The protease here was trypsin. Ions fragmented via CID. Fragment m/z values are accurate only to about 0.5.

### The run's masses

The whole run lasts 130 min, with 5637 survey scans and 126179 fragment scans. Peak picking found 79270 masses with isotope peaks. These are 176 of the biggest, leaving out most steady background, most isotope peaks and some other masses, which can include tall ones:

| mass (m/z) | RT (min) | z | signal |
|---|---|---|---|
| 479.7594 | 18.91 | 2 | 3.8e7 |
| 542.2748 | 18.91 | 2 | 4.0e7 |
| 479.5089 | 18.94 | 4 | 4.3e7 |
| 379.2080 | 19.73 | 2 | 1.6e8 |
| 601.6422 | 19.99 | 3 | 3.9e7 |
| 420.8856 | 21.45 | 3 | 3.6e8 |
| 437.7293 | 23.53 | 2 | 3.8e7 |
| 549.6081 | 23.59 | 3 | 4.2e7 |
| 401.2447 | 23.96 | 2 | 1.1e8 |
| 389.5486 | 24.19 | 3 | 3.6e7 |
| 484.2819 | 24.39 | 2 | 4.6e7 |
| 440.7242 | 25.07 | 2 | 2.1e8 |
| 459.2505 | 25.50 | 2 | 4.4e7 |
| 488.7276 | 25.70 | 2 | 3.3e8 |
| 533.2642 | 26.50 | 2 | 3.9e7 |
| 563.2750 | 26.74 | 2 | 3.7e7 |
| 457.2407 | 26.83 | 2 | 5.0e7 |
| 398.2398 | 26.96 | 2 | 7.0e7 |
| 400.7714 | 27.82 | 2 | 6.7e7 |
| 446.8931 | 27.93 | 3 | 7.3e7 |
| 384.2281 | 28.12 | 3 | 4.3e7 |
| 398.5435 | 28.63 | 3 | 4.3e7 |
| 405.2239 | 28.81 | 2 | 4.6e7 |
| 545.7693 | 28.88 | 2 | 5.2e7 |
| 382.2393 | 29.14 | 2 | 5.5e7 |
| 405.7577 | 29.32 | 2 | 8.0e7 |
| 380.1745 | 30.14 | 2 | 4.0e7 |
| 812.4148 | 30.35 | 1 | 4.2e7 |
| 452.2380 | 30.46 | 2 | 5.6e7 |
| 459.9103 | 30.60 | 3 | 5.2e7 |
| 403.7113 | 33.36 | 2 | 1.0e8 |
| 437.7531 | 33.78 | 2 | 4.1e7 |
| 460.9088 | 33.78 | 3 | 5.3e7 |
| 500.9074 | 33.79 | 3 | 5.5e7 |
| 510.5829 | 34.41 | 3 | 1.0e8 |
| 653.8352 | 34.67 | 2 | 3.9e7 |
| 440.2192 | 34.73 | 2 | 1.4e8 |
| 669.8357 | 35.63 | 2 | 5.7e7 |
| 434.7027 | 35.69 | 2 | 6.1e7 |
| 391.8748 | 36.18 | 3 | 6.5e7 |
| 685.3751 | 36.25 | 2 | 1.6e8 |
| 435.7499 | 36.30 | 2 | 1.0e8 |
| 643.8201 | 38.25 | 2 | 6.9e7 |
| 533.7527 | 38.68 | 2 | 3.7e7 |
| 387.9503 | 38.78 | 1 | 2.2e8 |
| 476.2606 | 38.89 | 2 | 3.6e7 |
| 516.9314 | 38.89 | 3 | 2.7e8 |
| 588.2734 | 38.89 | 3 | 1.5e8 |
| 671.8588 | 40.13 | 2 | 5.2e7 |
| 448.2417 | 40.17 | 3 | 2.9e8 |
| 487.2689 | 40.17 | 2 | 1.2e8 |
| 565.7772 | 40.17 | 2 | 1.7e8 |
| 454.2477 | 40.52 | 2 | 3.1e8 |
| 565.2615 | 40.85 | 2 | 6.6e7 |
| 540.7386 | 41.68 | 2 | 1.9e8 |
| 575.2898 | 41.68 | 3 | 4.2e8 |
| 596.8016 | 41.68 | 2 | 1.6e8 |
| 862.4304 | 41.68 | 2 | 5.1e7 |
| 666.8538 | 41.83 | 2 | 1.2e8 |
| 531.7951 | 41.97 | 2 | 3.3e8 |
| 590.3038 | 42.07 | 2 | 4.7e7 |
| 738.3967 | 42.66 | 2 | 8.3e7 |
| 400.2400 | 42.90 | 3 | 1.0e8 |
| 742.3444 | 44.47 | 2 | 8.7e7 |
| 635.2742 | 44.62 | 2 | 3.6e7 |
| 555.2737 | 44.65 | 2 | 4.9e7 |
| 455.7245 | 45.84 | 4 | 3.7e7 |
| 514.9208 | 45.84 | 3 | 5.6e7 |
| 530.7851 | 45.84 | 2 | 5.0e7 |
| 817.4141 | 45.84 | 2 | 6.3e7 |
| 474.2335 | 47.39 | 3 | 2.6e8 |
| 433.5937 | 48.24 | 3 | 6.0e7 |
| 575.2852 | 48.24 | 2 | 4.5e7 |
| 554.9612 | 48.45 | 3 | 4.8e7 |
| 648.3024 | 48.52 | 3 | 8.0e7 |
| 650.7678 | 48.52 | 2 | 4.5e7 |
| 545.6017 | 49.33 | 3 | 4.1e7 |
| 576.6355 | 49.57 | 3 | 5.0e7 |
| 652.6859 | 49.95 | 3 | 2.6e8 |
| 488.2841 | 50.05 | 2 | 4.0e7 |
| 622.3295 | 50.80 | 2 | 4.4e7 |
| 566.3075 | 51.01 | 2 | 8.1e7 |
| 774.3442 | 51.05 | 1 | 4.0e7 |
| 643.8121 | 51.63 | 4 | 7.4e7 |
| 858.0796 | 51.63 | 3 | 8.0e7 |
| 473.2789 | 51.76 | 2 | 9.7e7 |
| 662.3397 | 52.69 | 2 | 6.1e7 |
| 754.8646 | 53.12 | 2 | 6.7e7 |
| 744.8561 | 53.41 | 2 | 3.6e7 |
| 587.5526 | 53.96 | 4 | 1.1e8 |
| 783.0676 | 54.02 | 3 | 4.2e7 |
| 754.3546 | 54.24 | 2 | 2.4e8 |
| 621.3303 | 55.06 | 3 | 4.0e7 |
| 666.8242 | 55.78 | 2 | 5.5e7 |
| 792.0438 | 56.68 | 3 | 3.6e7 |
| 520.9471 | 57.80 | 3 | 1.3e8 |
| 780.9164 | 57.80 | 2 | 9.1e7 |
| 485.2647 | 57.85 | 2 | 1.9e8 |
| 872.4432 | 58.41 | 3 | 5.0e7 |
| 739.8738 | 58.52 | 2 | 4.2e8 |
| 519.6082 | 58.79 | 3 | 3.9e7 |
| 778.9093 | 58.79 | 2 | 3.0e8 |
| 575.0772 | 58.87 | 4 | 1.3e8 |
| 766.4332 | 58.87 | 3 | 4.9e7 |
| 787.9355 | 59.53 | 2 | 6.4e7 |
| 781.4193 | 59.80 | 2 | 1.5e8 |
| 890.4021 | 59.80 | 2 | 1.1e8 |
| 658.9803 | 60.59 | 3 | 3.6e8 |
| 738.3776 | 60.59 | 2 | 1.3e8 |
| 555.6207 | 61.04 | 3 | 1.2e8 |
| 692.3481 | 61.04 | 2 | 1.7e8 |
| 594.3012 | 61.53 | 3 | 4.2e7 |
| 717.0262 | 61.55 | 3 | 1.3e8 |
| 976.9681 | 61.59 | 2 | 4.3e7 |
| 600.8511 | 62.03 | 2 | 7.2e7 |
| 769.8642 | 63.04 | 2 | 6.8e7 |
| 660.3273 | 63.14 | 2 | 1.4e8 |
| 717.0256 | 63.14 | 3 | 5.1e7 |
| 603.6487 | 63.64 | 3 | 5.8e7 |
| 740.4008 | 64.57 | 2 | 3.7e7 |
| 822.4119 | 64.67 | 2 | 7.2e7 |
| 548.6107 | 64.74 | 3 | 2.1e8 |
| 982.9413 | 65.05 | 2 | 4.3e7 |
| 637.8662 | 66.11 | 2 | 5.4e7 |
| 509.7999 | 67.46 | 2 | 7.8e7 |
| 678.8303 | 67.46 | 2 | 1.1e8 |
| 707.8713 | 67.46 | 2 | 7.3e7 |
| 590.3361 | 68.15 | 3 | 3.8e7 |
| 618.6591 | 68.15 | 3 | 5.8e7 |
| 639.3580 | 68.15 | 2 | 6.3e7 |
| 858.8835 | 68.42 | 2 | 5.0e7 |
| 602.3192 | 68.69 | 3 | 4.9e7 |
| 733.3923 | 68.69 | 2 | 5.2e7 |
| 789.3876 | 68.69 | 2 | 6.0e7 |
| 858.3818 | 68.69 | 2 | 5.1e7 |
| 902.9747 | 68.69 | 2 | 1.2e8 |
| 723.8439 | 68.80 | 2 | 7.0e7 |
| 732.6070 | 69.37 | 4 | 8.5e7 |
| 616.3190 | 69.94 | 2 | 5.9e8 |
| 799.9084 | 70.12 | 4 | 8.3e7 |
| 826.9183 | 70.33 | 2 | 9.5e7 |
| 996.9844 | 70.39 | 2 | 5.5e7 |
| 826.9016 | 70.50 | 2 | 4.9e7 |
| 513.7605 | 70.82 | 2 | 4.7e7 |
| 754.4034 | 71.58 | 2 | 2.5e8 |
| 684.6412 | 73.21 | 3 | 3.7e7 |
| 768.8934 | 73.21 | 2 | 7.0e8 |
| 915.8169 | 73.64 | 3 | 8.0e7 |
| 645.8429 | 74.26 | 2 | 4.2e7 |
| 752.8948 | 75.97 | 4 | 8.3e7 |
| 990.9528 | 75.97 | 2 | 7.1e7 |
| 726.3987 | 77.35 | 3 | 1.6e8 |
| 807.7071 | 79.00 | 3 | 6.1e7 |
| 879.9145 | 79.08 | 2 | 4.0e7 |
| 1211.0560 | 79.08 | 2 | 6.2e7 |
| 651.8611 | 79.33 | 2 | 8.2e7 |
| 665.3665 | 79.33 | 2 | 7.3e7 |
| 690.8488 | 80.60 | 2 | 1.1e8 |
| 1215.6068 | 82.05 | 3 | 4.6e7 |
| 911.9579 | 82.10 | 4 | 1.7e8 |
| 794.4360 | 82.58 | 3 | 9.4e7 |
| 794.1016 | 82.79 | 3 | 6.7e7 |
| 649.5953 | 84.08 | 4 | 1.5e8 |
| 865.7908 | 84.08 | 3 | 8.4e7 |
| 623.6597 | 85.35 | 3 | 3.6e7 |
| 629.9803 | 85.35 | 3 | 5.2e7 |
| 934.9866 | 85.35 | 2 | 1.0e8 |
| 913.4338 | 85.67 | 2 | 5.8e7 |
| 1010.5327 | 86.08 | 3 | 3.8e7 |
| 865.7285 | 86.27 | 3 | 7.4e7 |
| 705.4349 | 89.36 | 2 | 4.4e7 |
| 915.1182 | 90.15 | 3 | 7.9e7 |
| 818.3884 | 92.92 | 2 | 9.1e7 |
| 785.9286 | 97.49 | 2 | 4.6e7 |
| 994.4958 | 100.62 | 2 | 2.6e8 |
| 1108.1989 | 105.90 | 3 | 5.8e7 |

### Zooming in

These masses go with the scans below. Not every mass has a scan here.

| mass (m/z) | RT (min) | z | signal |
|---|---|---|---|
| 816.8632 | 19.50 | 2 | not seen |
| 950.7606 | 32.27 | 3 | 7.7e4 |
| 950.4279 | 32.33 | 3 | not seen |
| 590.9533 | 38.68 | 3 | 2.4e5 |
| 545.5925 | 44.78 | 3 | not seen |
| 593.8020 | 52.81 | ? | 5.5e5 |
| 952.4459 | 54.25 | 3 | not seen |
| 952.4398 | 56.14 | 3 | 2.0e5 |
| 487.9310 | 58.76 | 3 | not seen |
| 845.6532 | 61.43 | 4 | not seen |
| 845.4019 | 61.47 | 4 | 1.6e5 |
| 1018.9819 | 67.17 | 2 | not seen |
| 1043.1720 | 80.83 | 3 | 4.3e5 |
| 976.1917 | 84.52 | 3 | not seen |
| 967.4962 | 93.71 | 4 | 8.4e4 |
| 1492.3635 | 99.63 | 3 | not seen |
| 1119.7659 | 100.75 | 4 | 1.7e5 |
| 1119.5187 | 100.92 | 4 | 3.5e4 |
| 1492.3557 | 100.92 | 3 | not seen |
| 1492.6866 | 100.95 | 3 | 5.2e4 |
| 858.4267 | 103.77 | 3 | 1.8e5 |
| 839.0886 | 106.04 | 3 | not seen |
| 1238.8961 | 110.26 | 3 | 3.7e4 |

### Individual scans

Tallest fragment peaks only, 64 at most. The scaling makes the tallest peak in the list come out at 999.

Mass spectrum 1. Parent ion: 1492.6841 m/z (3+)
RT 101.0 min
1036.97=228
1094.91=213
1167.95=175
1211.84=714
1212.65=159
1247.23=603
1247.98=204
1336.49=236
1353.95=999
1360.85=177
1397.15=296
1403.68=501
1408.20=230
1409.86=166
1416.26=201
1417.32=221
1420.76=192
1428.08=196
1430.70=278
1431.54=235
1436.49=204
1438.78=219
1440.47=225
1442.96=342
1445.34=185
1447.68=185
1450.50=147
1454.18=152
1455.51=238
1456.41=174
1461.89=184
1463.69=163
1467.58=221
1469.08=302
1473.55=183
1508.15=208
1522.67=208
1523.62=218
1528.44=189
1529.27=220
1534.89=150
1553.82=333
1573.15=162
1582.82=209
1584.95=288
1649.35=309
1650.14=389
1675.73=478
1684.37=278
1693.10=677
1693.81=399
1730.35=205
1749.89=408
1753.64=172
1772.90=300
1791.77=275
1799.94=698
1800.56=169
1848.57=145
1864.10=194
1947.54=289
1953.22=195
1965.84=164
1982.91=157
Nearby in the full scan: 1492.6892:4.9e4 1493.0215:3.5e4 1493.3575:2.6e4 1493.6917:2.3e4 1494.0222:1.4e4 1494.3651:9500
Best hit: TSVSEMLETLSDDDFVN(deam)VASFNSNAQDVSC(cam)FQHLVQAN(deam)VR [doubtful]; alternatively TSVSEMLETLSDDDFVN(deam)VASFNSNAQDVSC(cam)FQHLVQ(deam)ANVR [doubtful]; alternatively TSVSEMLETLSDDDFVNVASFN(deam)SNAQDVSC(cam)FQHLVQANVR selected as M+1 [doubtful]; alternatively TSVSEMLETLSDDDFVN(deam)VASFNSNAQDVSC(cam)FQ(deam)HLVQANVR [doubtful]
Peaks accounted for (first sequence): {"1167.95": "y20++", "1211.84": "y21++", "1247.23": "y22++", "1353.95": "y24++", "1397.15": "y37+++", "1403.68": "y25++", "1523.62": "b14+", "1534.89": "y27++", "1650.14": "y29++", "1693.10": "y30++", "1749.89": "y31++", "1800.56": "y32++", "1965.84": "b18-H2O+"}

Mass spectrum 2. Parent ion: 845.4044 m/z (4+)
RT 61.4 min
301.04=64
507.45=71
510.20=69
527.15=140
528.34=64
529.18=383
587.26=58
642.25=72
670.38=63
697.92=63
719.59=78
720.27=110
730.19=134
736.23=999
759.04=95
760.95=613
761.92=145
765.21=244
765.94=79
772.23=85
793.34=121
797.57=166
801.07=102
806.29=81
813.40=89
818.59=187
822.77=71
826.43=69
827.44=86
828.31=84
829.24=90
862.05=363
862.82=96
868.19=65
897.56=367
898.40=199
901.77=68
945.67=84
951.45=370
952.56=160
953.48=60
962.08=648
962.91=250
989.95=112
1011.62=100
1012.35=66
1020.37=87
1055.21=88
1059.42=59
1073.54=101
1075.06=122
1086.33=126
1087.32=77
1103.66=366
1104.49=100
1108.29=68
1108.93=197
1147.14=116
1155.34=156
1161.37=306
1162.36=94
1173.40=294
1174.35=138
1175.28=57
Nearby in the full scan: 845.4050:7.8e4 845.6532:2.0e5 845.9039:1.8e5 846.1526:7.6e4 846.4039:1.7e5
Best hit: IGELNPEDSMSPSVEASDPYADDPIRHPALR [fairly confident]
Peaks accounted for: {"510.20": "b5-NH3+", "527.15": "b5+", "528.34": "b5+ isotope", "736.23": "y20+++ or b7-NH3+", "760.95": "y13++", "765.21": "y21+++", "793.34": "b15++", "818.59": "y14++", "829.24": "b16++", "862.05": "y15++", "868.19": "b8+", "897.56": "y16++", "951.45": "y26+++", "962.08": "y17++", "1011.62": "y18++", "1055.21": "y19++", "1086.33": "b10+", "1087.32": "b10+ isotope", "1103.66": "y20++", "1147.14": "y21++", "1155.34": "b11-H2O+", "1173.40": "b11+", "1174.35": "b11+ isotope"}

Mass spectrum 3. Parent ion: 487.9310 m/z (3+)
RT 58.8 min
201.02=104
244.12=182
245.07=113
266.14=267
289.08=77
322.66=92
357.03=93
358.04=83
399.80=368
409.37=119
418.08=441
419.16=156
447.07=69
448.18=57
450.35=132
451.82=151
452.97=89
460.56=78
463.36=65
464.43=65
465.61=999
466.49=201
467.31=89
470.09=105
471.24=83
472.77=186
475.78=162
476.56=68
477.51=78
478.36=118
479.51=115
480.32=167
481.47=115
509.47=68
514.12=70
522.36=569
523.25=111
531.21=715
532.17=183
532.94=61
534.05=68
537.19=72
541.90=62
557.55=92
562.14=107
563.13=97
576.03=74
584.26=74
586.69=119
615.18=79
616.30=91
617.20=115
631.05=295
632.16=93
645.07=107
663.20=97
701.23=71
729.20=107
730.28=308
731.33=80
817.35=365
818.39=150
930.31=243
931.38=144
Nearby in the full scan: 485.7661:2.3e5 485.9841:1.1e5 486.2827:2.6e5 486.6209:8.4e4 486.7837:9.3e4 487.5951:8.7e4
Best hit: VTFVDTPGIIENR selected as M+1 [fairly confident]
Peaks accounted for: {"201.02": "b2+", "266.14": "y4++", "289.08": "y2+", "399.80": "y7++", "409.37": "b8++", "418.08": "y3+", "419.16": "y3+ isotope", "447.07": "b4+", "450.35": "y8++", "465.61": "b9++", "522.36": "b10++", "531.21": "y4+", "532.17": "y4+ isotope", "557.55": "y10++", "562.14": "b5+", "586.69": "b11++", "631.05": "y11++", "663.20": "b6+", "701.23": "y6+", "817.35": "b8+", "818.39": "b8+ isotope", "930.31": "b9+", "931.38": "b9+ isotope"}

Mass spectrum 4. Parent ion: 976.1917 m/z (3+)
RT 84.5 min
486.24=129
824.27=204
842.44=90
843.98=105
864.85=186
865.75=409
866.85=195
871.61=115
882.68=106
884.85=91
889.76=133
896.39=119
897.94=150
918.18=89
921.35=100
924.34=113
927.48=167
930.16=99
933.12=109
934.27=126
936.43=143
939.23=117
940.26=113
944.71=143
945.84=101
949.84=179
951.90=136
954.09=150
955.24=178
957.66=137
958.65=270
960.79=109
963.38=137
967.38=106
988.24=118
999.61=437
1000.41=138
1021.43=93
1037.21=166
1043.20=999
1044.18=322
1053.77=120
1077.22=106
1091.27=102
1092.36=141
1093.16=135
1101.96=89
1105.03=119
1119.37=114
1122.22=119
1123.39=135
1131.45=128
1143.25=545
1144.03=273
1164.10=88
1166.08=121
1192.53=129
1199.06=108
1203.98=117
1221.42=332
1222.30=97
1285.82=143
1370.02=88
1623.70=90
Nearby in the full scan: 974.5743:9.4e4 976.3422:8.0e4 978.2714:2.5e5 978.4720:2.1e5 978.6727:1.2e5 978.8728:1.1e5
Best hit: NLEEGVTVSPGDPEAKPLIFTFVPTLR [fairly confident]
Peaks accounted for: {"486.24": "y4+ or b4+", "842.44": "b8+", "999.61": "y18++", "1043.20": "y19++", "1143.25": "y21++", "1192.53": "y22++", "1221.42": "y23++ or b23++", "1285.82": "y24++ or y11-H2O+", "1623.70": "b16+"}

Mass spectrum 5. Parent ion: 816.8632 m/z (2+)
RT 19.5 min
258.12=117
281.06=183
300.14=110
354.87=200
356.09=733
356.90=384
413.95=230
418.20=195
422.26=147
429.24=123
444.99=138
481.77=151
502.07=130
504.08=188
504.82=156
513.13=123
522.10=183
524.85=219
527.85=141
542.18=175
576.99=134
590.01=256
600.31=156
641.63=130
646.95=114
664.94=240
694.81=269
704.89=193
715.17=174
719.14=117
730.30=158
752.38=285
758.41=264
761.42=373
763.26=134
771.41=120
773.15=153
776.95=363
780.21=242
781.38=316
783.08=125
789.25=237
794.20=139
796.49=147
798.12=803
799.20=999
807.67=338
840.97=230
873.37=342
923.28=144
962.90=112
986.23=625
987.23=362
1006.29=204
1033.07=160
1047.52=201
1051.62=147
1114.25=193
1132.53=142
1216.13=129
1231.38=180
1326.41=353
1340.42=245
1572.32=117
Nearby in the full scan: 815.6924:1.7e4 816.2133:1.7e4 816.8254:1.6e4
Best hit: C(cam)QEGGDIKENPEEK [fairly confident]
Peaks accounted for: {"258.12": "y2-H2O+", "418.20": "b3+", "502.07": "y4+", "504.08": "a5+", "807.67": "precursor-H2O++", "873.37": "y7+", "986.23": "y8+", "987.23": "y8+ isotope", "1340.42": "b12-NH3+"}

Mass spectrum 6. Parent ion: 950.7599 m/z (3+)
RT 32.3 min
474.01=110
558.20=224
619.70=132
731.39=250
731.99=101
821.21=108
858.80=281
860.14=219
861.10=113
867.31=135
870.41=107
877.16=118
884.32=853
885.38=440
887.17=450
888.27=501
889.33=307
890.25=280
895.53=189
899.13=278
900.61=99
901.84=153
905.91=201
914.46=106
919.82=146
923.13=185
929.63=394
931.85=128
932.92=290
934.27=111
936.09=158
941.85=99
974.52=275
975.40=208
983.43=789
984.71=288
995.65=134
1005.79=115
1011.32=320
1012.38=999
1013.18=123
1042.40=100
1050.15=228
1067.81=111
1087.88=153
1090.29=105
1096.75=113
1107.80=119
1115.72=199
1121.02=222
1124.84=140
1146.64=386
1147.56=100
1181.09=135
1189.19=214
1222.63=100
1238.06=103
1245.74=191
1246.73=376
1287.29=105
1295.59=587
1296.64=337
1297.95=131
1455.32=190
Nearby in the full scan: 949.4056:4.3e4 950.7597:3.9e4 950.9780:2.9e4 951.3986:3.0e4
Best hit: MQVDQEEPHTEEQQQQPQTPAENK selected as M+1 [fairly confident]
Peaks accounted for: {"474.01": "b4+", "558.20": "y5+", "860.14": "b7+", "861.10": "b7+ isotope", "867.31": "y8-NH3+", "884.32": "y8+", "885.38": "y8+ isotope", "919.82": "b15++", "974.52": "b16-H2O++", "983.43": "b16++", "995.65": "y17++", "1012.38": "y9+", "1013.18": "y9+ isotope", "1146.64": "b19++", "1295.59": "y22++"}

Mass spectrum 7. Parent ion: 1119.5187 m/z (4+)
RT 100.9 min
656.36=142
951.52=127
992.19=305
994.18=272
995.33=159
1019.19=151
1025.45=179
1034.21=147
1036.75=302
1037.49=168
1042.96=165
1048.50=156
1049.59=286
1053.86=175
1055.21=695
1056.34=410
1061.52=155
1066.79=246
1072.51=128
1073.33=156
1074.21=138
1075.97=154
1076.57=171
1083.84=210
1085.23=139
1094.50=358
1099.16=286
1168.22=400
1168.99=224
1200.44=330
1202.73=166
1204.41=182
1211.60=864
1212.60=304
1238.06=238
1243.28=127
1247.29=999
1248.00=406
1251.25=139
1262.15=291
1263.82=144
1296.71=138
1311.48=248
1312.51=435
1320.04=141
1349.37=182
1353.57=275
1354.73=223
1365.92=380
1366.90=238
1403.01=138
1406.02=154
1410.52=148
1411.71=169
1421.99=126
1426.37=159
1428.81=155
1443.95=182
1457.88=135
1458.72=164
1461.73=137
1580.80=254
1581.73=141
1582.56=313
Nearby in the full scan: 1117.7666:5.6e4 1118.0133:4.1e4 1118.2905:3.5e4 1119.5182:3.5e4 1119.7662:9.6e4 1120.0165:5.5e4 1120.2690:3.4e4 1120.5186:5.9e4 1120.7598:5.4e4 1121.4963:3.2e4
Best hit: TSVSEMLETLSDDDFVNVASFNSNAQDVSC(cam)FQHLVQAN(deam)VR [doubtful]; alternatively TSVSEMLETLSDDDFVNVASFNSNAQDVSC(cam)FQHLVQ(deam)ANVR [doubtful]; alternatively TSVSEMLETLSDDDFVNVASFNSNAQDVSC(cam)FQ(deam)HLVQANVR [doubtful]; alternatively TSVSEMLETLSDDDFVNVASFNSN(deam)AQDVSC(cam)FQHLVQANVR [doubtful]
These differ only in where the modification sits.
Peaks accounted for (first sequence): {"992.19": "b18++", "994.18": "y17++", "1037.49": "y18++", "1048.50": "y9-NH3+", "1094.50": "y19++", "1168.22": "y20++", "1200.44": "y32+++", "1211.60": "y21++", "1247.29": "y22++", "1296.71": "y23++", "1353.57": "y24++"}

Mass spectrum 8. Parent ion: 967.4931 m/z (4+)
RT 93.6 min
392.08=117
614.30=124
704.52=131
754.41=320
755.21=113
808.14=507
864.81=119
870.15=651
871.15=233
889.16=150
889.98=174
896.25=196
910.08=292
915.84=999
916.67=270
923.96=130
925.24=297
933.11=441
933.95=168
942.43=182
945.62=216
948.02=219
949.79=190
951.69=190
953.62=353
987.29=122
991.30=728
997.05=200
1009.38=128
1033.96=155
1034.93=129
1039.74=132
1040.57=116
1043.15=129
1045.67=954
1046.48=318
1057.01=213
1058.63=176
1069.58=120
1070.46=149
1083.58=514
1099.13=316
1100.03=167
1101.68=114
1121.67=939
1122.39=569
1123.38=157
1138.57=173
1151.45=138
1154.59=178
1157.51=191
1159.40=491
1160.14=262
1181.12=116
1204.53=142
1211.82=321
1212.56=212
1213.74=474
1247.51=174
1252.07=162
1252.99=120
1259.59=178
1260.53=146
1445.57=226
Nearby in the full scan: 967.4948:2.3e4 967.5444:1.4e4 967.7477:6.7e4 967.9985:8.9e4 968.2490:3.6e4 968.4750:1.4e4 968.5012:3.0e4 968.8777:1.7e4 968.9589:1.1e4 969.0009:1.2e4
Best hit: LDYLDLYLIHWPQGFQSGNVFLPTDDKGSILSSK [confident]
Peaks accounted for: {"392.08": "b3+", "754.41": "y14++", "808.14": "y23+++", "870.15": "y24+++", "896.25": "b7+", "915.84": "y25+++", "933.11": "y18++", "953.62": "y26+++", "991.30": "y27+++", "997.05": "y19++", "1009.38": "b8+", "1045.67": "b17++ or y28+++", "1070.46": "y20++", "1083.58": "y29+++", "1099.13": "y21++", "1121.67": "y30+++", "1122.39": "b9+ or b19-H2O++", "1159.40": "y31+++", "1211.82": "y23++", "1213.74": "y32+++", "1247.51": "y12+", "1252.07": "y33+++", "1259.59": "b10+", "1260.53": "b10+ isotope", "1445.57": "b11+"}

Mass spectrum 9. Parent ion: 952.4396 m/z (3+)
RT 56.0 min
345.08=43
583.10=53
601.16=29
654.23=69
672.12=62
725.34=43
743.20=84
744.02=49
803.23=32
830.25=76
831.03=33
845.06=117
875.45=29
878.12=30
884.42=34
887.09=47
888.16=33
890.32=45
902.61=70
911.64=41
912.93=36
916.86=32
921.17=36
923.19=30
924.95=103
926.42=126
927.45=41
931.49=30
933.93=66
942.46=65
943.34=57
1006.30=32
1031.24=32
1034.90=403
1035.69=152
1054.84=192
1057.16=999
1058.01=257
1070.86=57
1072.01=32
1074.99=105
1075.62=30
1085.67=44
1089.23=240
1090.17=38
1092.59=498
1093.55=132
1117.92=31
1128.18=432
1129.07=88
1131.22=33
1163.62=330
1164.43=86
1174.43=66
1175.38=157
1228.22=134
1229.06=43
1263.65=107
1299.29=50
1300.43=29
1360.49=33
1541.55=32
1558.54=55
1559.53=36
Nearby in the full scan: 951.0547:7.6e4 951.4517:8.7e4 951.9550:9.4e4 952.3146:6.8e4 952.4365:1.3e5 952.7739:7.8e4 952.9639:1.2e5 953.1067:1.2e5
Best hit: EEAAEAAAPASQN(deam)GDDLENLEDPEKLK [leaning]; alternatively EEAAEAAAPASQ(deam)NGDDLENLEDPEKLK [doubtful]
These differ only in where the modification sits.
Peaks accounted for (first sequence): {"601.16": "b6+", "654.23": "b7-H2O+", "672.12": "b7+", "725.34": "b8-H2O+", "743.20": "b8+", "744.02": "b8+ isotope", "933.93": "b19-H2O++", "1054.84": "b21-H2O++", "1057.16": "y19++", "1085.67": "y9+", "1092.59": "y20++", "1128.18": "y21++", "1163.62": "y22++", "1228.22": "y23++", "1263.65": "y24++"}

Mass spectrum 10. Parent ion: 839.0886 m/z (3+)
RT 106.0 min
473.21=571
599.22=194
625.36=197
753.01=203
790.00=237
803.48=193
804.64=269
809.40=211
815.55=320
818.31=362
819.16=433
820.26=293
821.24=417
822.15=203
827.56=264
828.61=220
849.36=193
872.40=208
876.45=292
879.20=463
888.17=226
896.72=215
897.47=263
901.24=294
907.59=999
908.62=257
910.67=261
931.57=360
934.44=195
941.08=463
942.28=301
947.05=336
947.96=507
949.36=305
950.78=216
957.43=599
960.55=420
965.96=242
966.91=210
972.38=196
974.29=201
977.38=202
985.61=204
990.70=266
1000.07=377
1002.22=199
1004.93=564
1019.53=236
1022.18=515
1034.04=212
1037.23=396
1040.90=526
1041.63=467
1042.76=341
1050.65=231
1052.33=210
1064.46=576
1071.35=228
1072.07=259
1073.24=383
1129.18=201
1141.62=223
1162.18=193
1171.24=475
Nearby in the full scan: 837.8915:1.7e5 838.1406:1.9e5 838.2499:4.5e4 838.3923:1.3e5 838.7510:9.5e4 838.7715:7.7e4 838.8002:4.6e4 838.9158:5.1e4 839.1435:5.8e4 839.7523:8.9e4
Best hit: AYTISVSSVEDTMSLLECLGQIR [fairly confident]
Peaks accounted for: {"473.21": "y4+", "804.64": "y14++", "809.40": "b8+", "818.31": "y7+", "849.36": "b16++", "897.47": "y16++", "931.57": "y8+", "941.08": "y17++", "990.70": "y18++", "1019.53": "b10-H2O+", "1022.18": "b19++", "1034.04": "y19++", "1041.63": "b20-H2O++", "1050.65": "b20++", "1162.18": "b22-H2O++", "1171.24": "b22++"}

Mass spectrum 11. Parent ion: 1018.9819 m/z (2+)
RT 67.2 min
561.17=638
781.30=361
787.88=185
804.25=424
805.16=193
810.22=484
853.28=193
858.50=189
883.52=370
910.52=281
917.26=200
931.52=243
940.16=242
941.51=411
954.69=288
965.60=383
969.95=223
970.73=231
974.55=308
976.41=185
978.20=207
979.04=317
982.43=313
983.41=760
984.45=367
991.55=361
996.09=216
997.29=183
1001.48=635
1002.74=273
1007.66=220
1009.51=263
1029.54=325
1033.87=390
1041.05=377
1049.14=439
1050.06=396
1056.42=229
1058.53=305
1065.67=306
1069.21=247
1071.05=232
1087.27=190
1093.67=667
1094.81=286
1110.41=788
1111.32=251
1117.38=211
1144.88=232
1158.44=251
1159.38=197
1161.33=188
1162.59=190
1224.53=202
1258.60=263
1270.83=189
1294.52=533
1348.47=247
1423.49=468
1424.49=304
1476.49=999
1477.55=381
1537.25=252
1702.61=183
Best hit: NAEN(deam)AIEALKEYEPEMGK [leaning]; alternatively N(deam)AENAIEALKEYEPEMGK [doubtful]
These differ only in where the modification sits.
Peaks accounted for (first sequence): {"561.17": "y5+", "804.25": "y14++", "853.28": "y7+", "982.43": "y8+", "1110.41": "y9+", "1111.32": "y9+ isotope", "1294.52": "y11+", "1423.49": "y12+", "1424.49": "y12+ isotope", "1476.49": "b13+", "1477.55": "b13+ isotope", "1702.61": "b15+"}

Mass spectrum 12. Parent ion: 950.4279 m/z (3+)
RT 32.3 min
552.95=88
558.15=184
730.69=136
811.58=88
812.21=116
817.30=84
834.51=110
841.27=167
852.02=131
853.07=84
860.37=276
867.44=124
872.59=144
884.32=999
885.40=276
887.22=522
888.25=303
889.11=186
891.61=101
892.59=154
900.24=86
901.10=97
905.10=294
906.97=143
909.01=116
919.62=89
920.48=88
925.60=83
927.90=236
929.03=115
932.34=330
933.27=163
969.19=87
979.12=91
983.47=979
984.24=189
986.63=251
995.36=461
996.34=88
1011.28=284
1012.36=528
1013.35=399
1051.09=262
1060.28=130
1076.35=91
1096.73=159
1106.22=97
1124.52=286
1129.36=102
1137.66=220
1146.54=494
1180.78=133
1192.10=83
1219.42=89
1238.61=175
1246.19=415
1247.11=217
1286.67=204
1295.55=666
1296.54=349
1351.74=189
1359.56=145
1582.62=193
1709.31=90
Best hit: MQVDQEEPHTEEQQQQPQTPAENK [fairly confident]
Peaks accounted for: {"558.15": "y5+", "860.37": "b7+", "884.32": "y8+", "885.40": "y8+ isotope", "906.97": "y23+++", "919.62": "b15++", "983.47": "b16++", "995.36": "y17++", "1012.36": "y9+", "1013.35": "y9+ isotope", "1060.28": "y18++", "1076.35": "b9-H2O+", "1124.52": "y19++", "1146.54": "b19++", "1246.19": "y21++", "1295.55": "y22++", "1359.56": "y23++"}

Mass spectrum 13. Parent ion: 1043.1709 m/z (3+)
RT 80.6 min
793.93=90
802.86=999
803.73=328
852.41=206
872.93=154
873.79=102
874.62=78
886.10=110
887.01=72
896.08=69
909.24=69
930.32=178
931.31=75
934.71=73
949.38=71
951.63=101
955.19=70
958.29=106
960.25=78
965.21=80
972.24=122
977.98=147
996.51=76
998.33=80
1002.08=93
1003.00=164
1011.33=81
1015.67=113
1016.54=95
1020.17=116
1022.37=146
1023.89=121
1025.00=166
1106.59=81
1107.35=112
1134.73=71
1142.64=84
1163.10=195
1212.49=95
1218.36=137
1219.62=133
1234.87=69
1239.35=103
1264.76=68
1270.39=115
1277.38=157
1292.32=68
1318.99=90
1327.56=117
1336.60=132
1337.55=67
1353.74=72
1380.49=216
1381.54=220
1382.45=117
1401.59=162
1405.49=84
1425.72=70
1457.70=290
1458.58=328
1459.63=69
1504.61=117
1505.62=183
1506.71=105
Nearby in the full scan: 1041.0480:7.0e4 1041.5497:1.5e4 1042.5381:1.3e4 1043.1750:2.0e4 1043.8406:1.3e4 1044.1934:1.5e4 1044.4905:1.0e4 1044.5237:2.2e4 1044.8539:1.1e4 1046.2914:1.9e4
Best hit: IVLFDTLLEEYSVPNKDNQEESGMEAR selected as M+1 [tentative]
Peaks accounted for: {"802.86": "y14++", "852.41": "y15++", "896.08": "y16++", "934.71": "y24+++", "1106.59": "y19++", "1163.10": "y20++", "1219.62": "y21++", "1239.35": "b21++", "1270.39": "y22++", "1327.56": "y23++", "1336.60": "b11+", "1337.55": "b11+ isotope", "1401.59": "y24++", "1457.70": "y25++"}

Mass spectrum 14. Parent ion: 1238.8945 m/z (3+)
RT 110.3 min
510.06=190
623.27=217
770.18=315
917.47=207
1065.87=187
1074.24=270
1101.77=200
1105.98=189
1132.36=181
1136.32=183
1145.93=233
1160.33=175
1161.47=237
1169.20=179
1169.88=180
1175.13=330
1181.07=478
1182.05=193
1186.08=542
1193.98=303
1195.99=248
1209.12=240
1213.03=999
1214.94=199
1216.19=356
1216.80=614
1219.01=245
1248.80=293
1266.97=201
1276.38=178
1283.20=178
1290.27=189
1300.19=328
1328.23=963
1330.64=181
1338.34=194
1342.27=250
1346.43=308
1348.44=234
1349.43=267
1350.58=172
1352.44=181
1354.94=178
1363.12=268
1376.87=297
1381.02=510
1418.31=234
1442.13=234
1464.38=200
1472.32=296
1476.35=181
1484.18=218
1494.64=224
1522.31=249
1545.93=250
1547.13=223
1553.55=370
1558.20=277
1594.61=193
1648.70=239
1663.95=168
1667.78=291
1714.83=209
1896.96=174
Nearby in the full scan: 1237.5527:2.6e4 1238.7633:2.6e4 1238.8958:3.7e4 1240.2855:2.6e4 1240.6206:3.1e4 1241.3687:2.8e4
Best hit: FMLN(deam)GALTIGTMDGANVEMAEEAGEENFFIFGMR selected as M+1 [tentative]; alternatively FMLNGALTIGTMDGANVEMAEEAGEEN(deam)FFIFGMR selected as M+1 [doubtful]; alternatively FMLN(deam)GALTIGTMDGANVEMAEEAGEEN(deam)FFIFGMR [doubtful]
The extra dalton could be deamidation or an isotope peak.
Peaks accounted for (first sequence): {"510.06": "y4+", "623.27": "y5+", "770.18": "y6+", "917.47": "y7+", "1145.93": "y20++", "1160.33": "y9+", "1213.03": "b24++", "1342.27": "b26++", "1346.43": "y11+", "1348.44": "y24++ or b13-H2O+", "1376.87": "y25++", "1494.64": "b15+"}

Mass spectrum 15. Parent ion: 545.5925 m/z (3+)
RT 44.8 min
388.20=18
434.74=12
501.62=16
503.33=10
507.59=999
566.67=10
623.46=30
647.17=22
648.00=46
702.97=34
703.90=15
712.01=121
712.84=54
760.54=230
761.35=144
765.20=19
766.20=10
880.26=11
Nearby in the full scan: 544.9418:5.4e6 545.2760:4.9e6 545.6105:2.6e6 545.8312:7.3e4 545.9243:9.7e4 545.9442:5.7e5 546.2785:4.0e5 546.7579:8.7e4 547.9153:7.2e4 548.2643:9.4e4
Best hit: LARDAN(deam)SENC(cam)NKNK [doubtful]; alternatively LARDANSEN(deam)C(cam)NKNK [doubtful]; alternatively LARDANSENC(cam)NKNK selected as M+1 [doubtful]
Peaks accounted for (first sequence): {"648.00": "y11++"}

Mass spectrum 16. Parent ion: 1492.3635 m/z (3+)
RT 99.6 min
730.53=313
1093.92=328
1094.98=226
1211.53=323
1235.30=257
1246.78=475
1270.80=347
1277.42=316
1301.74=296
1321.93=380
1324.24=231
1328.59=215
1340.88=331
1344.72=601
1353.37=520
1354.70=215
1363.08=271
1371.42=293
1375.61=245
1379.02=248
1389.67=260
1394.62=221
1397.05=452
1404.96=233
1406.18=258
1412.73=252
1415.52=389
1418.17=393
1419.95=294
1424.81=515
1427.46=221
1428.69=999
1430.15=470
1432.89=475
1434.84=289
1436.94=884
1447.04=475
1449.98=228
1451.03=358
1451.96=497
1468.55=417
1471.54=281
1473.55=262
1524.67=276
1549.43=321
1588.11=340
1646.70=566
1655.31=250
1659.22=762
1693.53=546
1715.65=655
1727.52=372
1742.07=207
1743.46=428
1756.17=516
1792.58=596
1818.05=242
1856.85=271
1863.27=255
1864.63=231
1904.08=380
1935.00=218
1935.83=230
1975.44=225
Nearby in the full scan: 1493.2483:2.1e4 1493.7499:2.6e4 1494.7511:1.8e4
Best hit: TSVSEMLETLSDDDFVNVASFNSNAQDVSC(cam)FQHLVQANVR selected as M+1 [tentative]
Peaks accounted for: {"1211.53": "y10+ or y21++", "1246.78": "y22++", "1328.59": "b25-H2O++", "1353.37": "y24++", "1354.70": "y11-NH3+"}

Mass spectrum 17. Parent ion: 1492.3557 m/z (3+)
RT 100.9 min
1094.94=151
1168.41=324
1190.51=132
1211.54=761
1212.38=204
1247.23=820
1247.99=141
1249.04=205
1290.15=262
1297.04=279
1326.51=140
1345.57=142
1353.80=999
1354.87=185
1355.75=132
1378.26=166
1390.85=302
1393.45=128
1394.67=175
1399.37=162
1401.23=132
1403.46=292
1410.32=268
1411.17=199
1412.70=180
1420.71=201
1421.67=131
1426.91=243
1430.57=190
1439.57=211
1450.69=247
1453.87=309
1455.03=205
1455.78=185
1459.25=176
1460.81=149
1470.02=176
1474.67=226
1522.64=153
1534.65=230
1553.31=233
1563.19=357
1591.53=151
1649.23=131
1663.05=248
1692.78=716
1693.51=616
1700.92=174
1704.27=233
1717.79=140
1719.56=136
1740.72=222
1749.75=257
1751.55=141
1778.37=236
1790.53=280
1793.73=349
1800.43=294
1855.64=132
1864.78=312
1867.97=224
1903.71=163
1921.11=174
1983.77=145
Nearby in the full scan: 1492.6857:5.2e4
Best hit: TSVSEMLETLSDDDFVNVASFNSNAQDVSC(cam)FQHLVQAN(deam)VR [doubtful]; alternatively TSVSEMLETLSDDDFVNVASFNSNAQDVSC(cam)FQHLVQ(deam)ANVR [doubtful]; alternatively TSVSEMLETLSDDDFVNVASFNSNAQDVSC(cam)FQ(deam)HLVQANVR [doubtful]
These differ only in where the modification sits.
Peaks accounted for (first sequence): {"1168.41": "y20++", "1211.54": "y21++", "1247.23": "y22++", "1353.80": "y24++", "1403.46": "y25++", "1459.25": "b27++", "1649.23": "y29++", "1692.78": "y30++", "1864.78": "y33++", "1921.11": "y34++"}

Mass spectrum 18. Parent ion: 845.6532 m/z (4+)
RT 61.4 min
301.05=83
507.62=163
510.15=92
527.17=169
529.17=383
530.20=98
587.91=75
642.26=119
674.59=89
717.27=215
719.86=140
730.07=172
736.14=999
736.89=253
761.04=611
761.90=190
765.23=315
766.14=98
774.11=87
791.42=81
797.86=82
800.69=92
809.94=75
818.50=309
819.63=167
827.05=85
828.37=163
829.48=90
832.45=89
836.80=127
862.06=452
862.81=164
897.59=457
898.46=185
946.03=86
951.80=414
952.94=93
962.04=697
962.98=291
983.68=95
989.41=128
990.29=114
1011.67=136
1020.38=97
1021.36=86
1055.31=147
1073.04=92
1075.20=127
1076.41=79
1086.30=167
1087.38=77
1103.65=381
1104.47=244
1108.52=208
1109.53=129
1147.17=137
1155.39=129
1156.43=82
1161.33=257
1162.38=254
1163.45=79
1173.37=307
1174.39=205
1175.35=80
Best hit: IGELNPEDSMSPSVEASDPYADDPIRHPALR selected as M+1 [tentative]
Peaks accounted for: {"510.15": "b5-NH3+", "527.17": "b5+", "736.14": "y20+++ or b7-NH3+", "761.04": "y13++", "765.23": "y21+++", "818.50": "y14++", "862.06": "y15++", "897.59": "y16++", "951.80": "y26+++", "962.04": "y17++", "1011.67": "y18++", "1055.31": "y19++", "1086.30": "b10+", "1087.38": "b10+ isotope", "1103.65": "y20++", "1147.17": "y21++", "1155.39": "b11-H2O+", "1156.43": "b11-H2O+ isotope", "1173.37": "b11+", "1174.39": "b11+ isotope"}

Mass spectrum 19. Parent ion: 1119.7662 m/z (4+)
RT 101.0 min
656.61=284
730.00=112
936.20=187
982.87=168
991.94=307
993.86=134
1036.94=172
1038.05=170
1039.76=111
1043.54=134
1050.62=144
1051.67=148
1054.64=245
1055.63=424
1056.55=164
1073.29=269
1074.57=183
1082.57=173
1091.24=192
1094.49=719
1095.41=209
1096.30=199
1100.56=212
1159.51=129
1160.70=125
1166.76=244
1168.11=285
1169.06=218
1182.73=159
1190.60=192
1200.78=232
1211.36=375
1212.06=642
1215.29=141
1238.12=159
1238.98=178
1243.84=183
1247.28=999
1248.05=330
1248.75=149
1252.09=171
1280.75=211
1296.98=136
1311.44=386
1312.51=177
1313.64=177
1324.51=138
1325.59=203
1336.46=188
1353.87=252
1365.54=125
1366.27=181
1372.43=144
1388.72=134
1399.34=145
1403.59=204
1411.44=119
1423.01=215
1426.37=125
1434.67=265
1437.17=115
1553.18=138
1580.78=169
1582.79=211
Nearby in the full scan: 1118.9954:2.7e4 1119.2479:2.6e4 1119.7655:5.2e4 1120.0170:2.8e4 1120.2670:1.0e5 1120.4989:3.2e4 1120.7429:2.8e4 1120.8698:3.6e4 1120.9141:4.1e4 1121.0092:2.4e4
Best hit: TSVSEMLETLSDDDFVNVASFNSNAQ(deam)DVSC(cam)FQHLVQANVR selected as M+1 [doubtful]; alternatively TSVSEMLETLSDDDFVNVASFNSNAQDVSC(cam)FQHLVQ(deam)ANVR selected as M+1 [doubtful]
Peaks accounted for (first sequence): {"991.94": "b18++", "1094.49": "y19++", "1166.76": "y31+++", "1168.11": "y20++", "1211.36": "y21++ or y10+", "1247.28": "y22++", "1296.98": "y23++", "1353.87": "y24++"}

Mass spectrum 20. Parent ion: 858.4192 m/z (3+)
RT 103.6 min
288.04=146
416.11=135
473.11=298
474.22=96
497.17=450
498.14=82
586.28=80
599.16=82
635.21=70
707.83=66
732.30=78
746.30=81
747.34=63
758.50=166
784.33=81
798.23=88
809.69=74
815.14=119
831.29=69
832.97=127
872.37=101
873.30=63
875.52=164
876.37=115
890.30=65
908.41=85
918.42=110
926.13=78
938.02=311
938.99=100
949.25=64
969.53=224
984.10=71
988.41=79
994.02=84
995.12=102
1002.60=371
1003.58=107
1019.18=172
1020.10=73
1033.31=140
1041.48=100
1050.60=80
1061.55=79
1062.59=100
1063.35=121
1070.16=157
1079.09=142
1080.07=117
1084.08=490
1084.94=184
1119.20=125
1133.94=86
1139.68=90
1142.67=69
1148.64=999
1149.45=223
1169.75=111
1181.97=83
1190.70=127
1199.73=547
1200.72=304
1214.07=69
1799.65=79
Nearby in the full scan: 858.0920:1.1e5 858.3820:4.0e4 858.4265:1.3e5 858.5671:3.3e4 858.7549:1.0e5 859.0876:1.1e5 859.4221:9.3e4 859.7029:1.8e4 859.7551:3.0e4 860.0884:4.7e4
Best hit: AYTISVSSVEDTMSLLEC(cam)LGQIR selected as M+1 [tentative]
Peaks accounted for: {"288.04": "y2+", "416.11": "y3+", "473.11": "y4+", "474.22": "y4+ isotope", "586.28": "y5+", "635.21": "b6+", "746.30": "y6+", "832.97": "y14++", "875.52": "y7+", "876.37": "y7+ isotope", "890.30": "b9-H2O+", "908.41": "b9+", "926.13": "y16++", "969.53": "y17++", "988.41": "y8+", "994.02": "b18++", "1019.18": "y18++", "1041.48": "b19-H2O++", "1050.60": "b19++", "1062.59": "y19++", "1070.16": "b20-H2O++", "1079.09": "b20++", "1119.20": "y20++", "1133.94": "b21-H2O++", "1169.75": "y21++", "1190.70": "b22-H2O++", "1199.73": "b22++"}

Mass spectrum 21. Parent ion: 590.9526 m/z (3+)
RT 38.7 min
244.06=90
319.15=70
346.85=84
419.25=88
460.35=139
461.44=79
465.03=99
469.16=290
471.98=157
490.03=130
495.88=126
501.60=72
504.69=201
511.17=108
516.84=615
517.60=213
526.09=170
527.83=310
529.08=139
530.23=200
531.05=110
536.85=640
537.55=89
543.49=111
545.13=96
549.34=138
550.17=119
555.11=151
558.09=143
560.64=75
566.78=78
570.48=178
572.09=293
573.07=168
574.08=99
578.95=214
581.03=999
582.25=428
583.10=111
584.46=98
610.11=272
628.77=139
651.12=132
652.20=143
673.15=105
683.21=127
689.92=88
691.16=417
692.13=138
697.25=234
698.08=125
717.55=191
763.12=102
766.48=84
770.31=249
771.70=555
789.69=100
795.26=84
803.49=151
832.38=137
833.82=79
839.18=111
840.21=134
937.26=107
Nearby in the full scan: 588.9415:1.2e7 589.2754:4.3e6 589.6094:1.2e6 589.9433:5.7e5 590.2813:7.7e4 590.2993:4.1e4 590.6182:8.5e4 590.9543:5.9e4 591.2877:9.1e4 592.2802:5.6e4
Best hit: SLHGWGHGSNGAGYKSR [fairly confident]
Peaks accounted for: {"460.35": "b9++", "536.85": "b11-H2O++", "581.03": "b12++ or b5+", "691.16": "b14++", "717.55": "y14++", "832.38": "b8+"}

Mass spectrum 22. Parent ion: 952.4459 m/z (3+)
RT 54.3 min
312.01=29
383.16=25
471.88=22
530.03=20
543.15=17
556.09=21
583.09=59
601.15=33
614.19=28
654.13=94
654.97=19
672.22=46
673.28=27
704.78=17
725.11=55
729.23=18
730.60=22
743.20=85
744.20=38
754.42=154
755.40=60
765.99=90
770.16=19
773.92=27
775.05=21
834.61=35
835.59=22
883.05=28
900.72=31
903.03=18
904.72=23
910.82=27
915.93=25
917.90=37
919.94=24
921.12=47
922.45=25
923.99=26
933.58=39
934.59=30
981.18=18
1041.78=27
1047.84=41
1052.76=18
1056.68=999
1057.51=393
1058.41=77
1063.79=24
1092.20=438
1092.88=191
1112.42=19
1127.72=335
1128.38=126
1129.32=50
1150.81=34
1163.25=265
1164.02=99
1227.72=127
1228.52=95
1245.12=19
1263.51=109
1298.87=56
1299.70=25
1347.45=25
Best hit: EEAAEAAAPASQNGDDLENLEDPEKLK selected as M+1 [fairly confident]
Peaks accounted for: {"383.16": "b4-H2O+", "601.15": "b6+", "654.13": "b7-H2O+", "654.97": "b7-H2O+ isotope", "672.22": "b7+", "743.20": "b8+", "744.20": "b8+ isotope", "933.58": "b19-H2O++", "1056.68": "y19++", "1092.20": "y20++", "1127.72": "y21++", "1163.25": "y22++", "1227.72": "y23++", "1263.51": "y24++", "1298.87": "y25++"}

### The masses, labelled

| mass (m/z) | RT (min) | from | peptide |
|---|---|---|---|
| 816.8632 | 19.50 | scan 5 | C(cam)QEGGDIKENPEEK |
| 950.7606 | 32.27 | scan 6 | MQVDQEEPHTEEQQQQPQTPAENK selected as M+1 |
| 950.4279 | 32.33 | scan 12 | MQVDQEEPHTEEQQQQPQTPAENK |
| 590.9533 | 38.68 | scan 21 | SLHGWGHGSNGAGYKSR |
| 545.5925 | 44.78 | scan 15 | LARDAN(deam)SENC(cam)NKNK (only a guess) |
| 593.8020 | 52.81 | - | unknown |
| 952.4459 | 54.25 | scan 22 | EEAAEAAAPASQNGDDLENLEDPEKLK selected as M+1 |
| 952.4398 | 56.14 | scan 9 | EEAAEAAAPASQN(deam)GDDLENLEDPEKLK (uncertain) |
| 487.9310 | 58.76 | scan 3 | VTFVDTPGIIENR selected as M+1 |
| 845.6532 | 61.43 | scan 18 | IGELNPEDSMSPSVEASDPYADDPIRHPALR selected as M+1 (only a guess) |
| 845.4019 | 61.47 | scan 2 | IGELNPEDSMSPSVEASDPYADDPIRHPALR |
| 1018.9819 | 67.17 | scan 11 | NAEN(deam)AIEALKEYEPEMGK (site uncertain) |
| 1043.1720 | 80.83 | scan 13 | IVLFDTLLEEYSVPNKDNQEESGMEAR selected as M+1 (uncertain) |
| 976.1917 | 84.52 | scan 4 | NLEEGVTVSPGDPEAKPLIFTFVPTLR |
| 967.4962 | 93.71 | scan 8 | LDYLDLYLIHWPQGFQSGNVFLPTDDKGSILSSK |
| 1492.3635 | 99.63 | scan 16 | TSVSEMLETLSDDDFVNVASFNSNAQDVSC(cam)FQHLVQANVR selected as M+1 (uncertain) |
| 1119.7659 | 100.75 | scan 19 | TSVSEMLETLSDDDFVNVASFNSNAQ(deam)DVSC(cam)FQHLVQANVR selected as M+1 (only a guess) |
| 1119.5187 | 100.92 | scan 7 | TSVSEMLETLSDDDFVNVASFNSNAQDVSC(cam)FQHLVQAN(deam)VR (only a guess) |
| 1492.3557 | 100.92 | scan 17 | TSVSEMLETLSDDDFVNVASFNSNAQDVSC(cam)FQHLVQAN(deam)VR (only a guess) |
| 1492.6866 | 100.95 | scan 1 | TSVSEMLETLSDDDFVN(deam)VASFNSNAQDVSC(cam)FQHLVQAN(deam)VR (only a guess) |
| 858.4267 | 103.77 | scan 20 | AYTISVSSVEDTMSLLEC(cam)LGQIR selected as M+1 (only a guess) |
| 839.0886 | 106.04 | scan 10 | AYTISVSSVEDTMSLLECLGQIR |
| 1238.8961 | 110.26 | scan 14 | FMLN(deam)GALTIGTMDGANVEMAEEAGEENFFIFGMR selected as M+1 (uncertain) |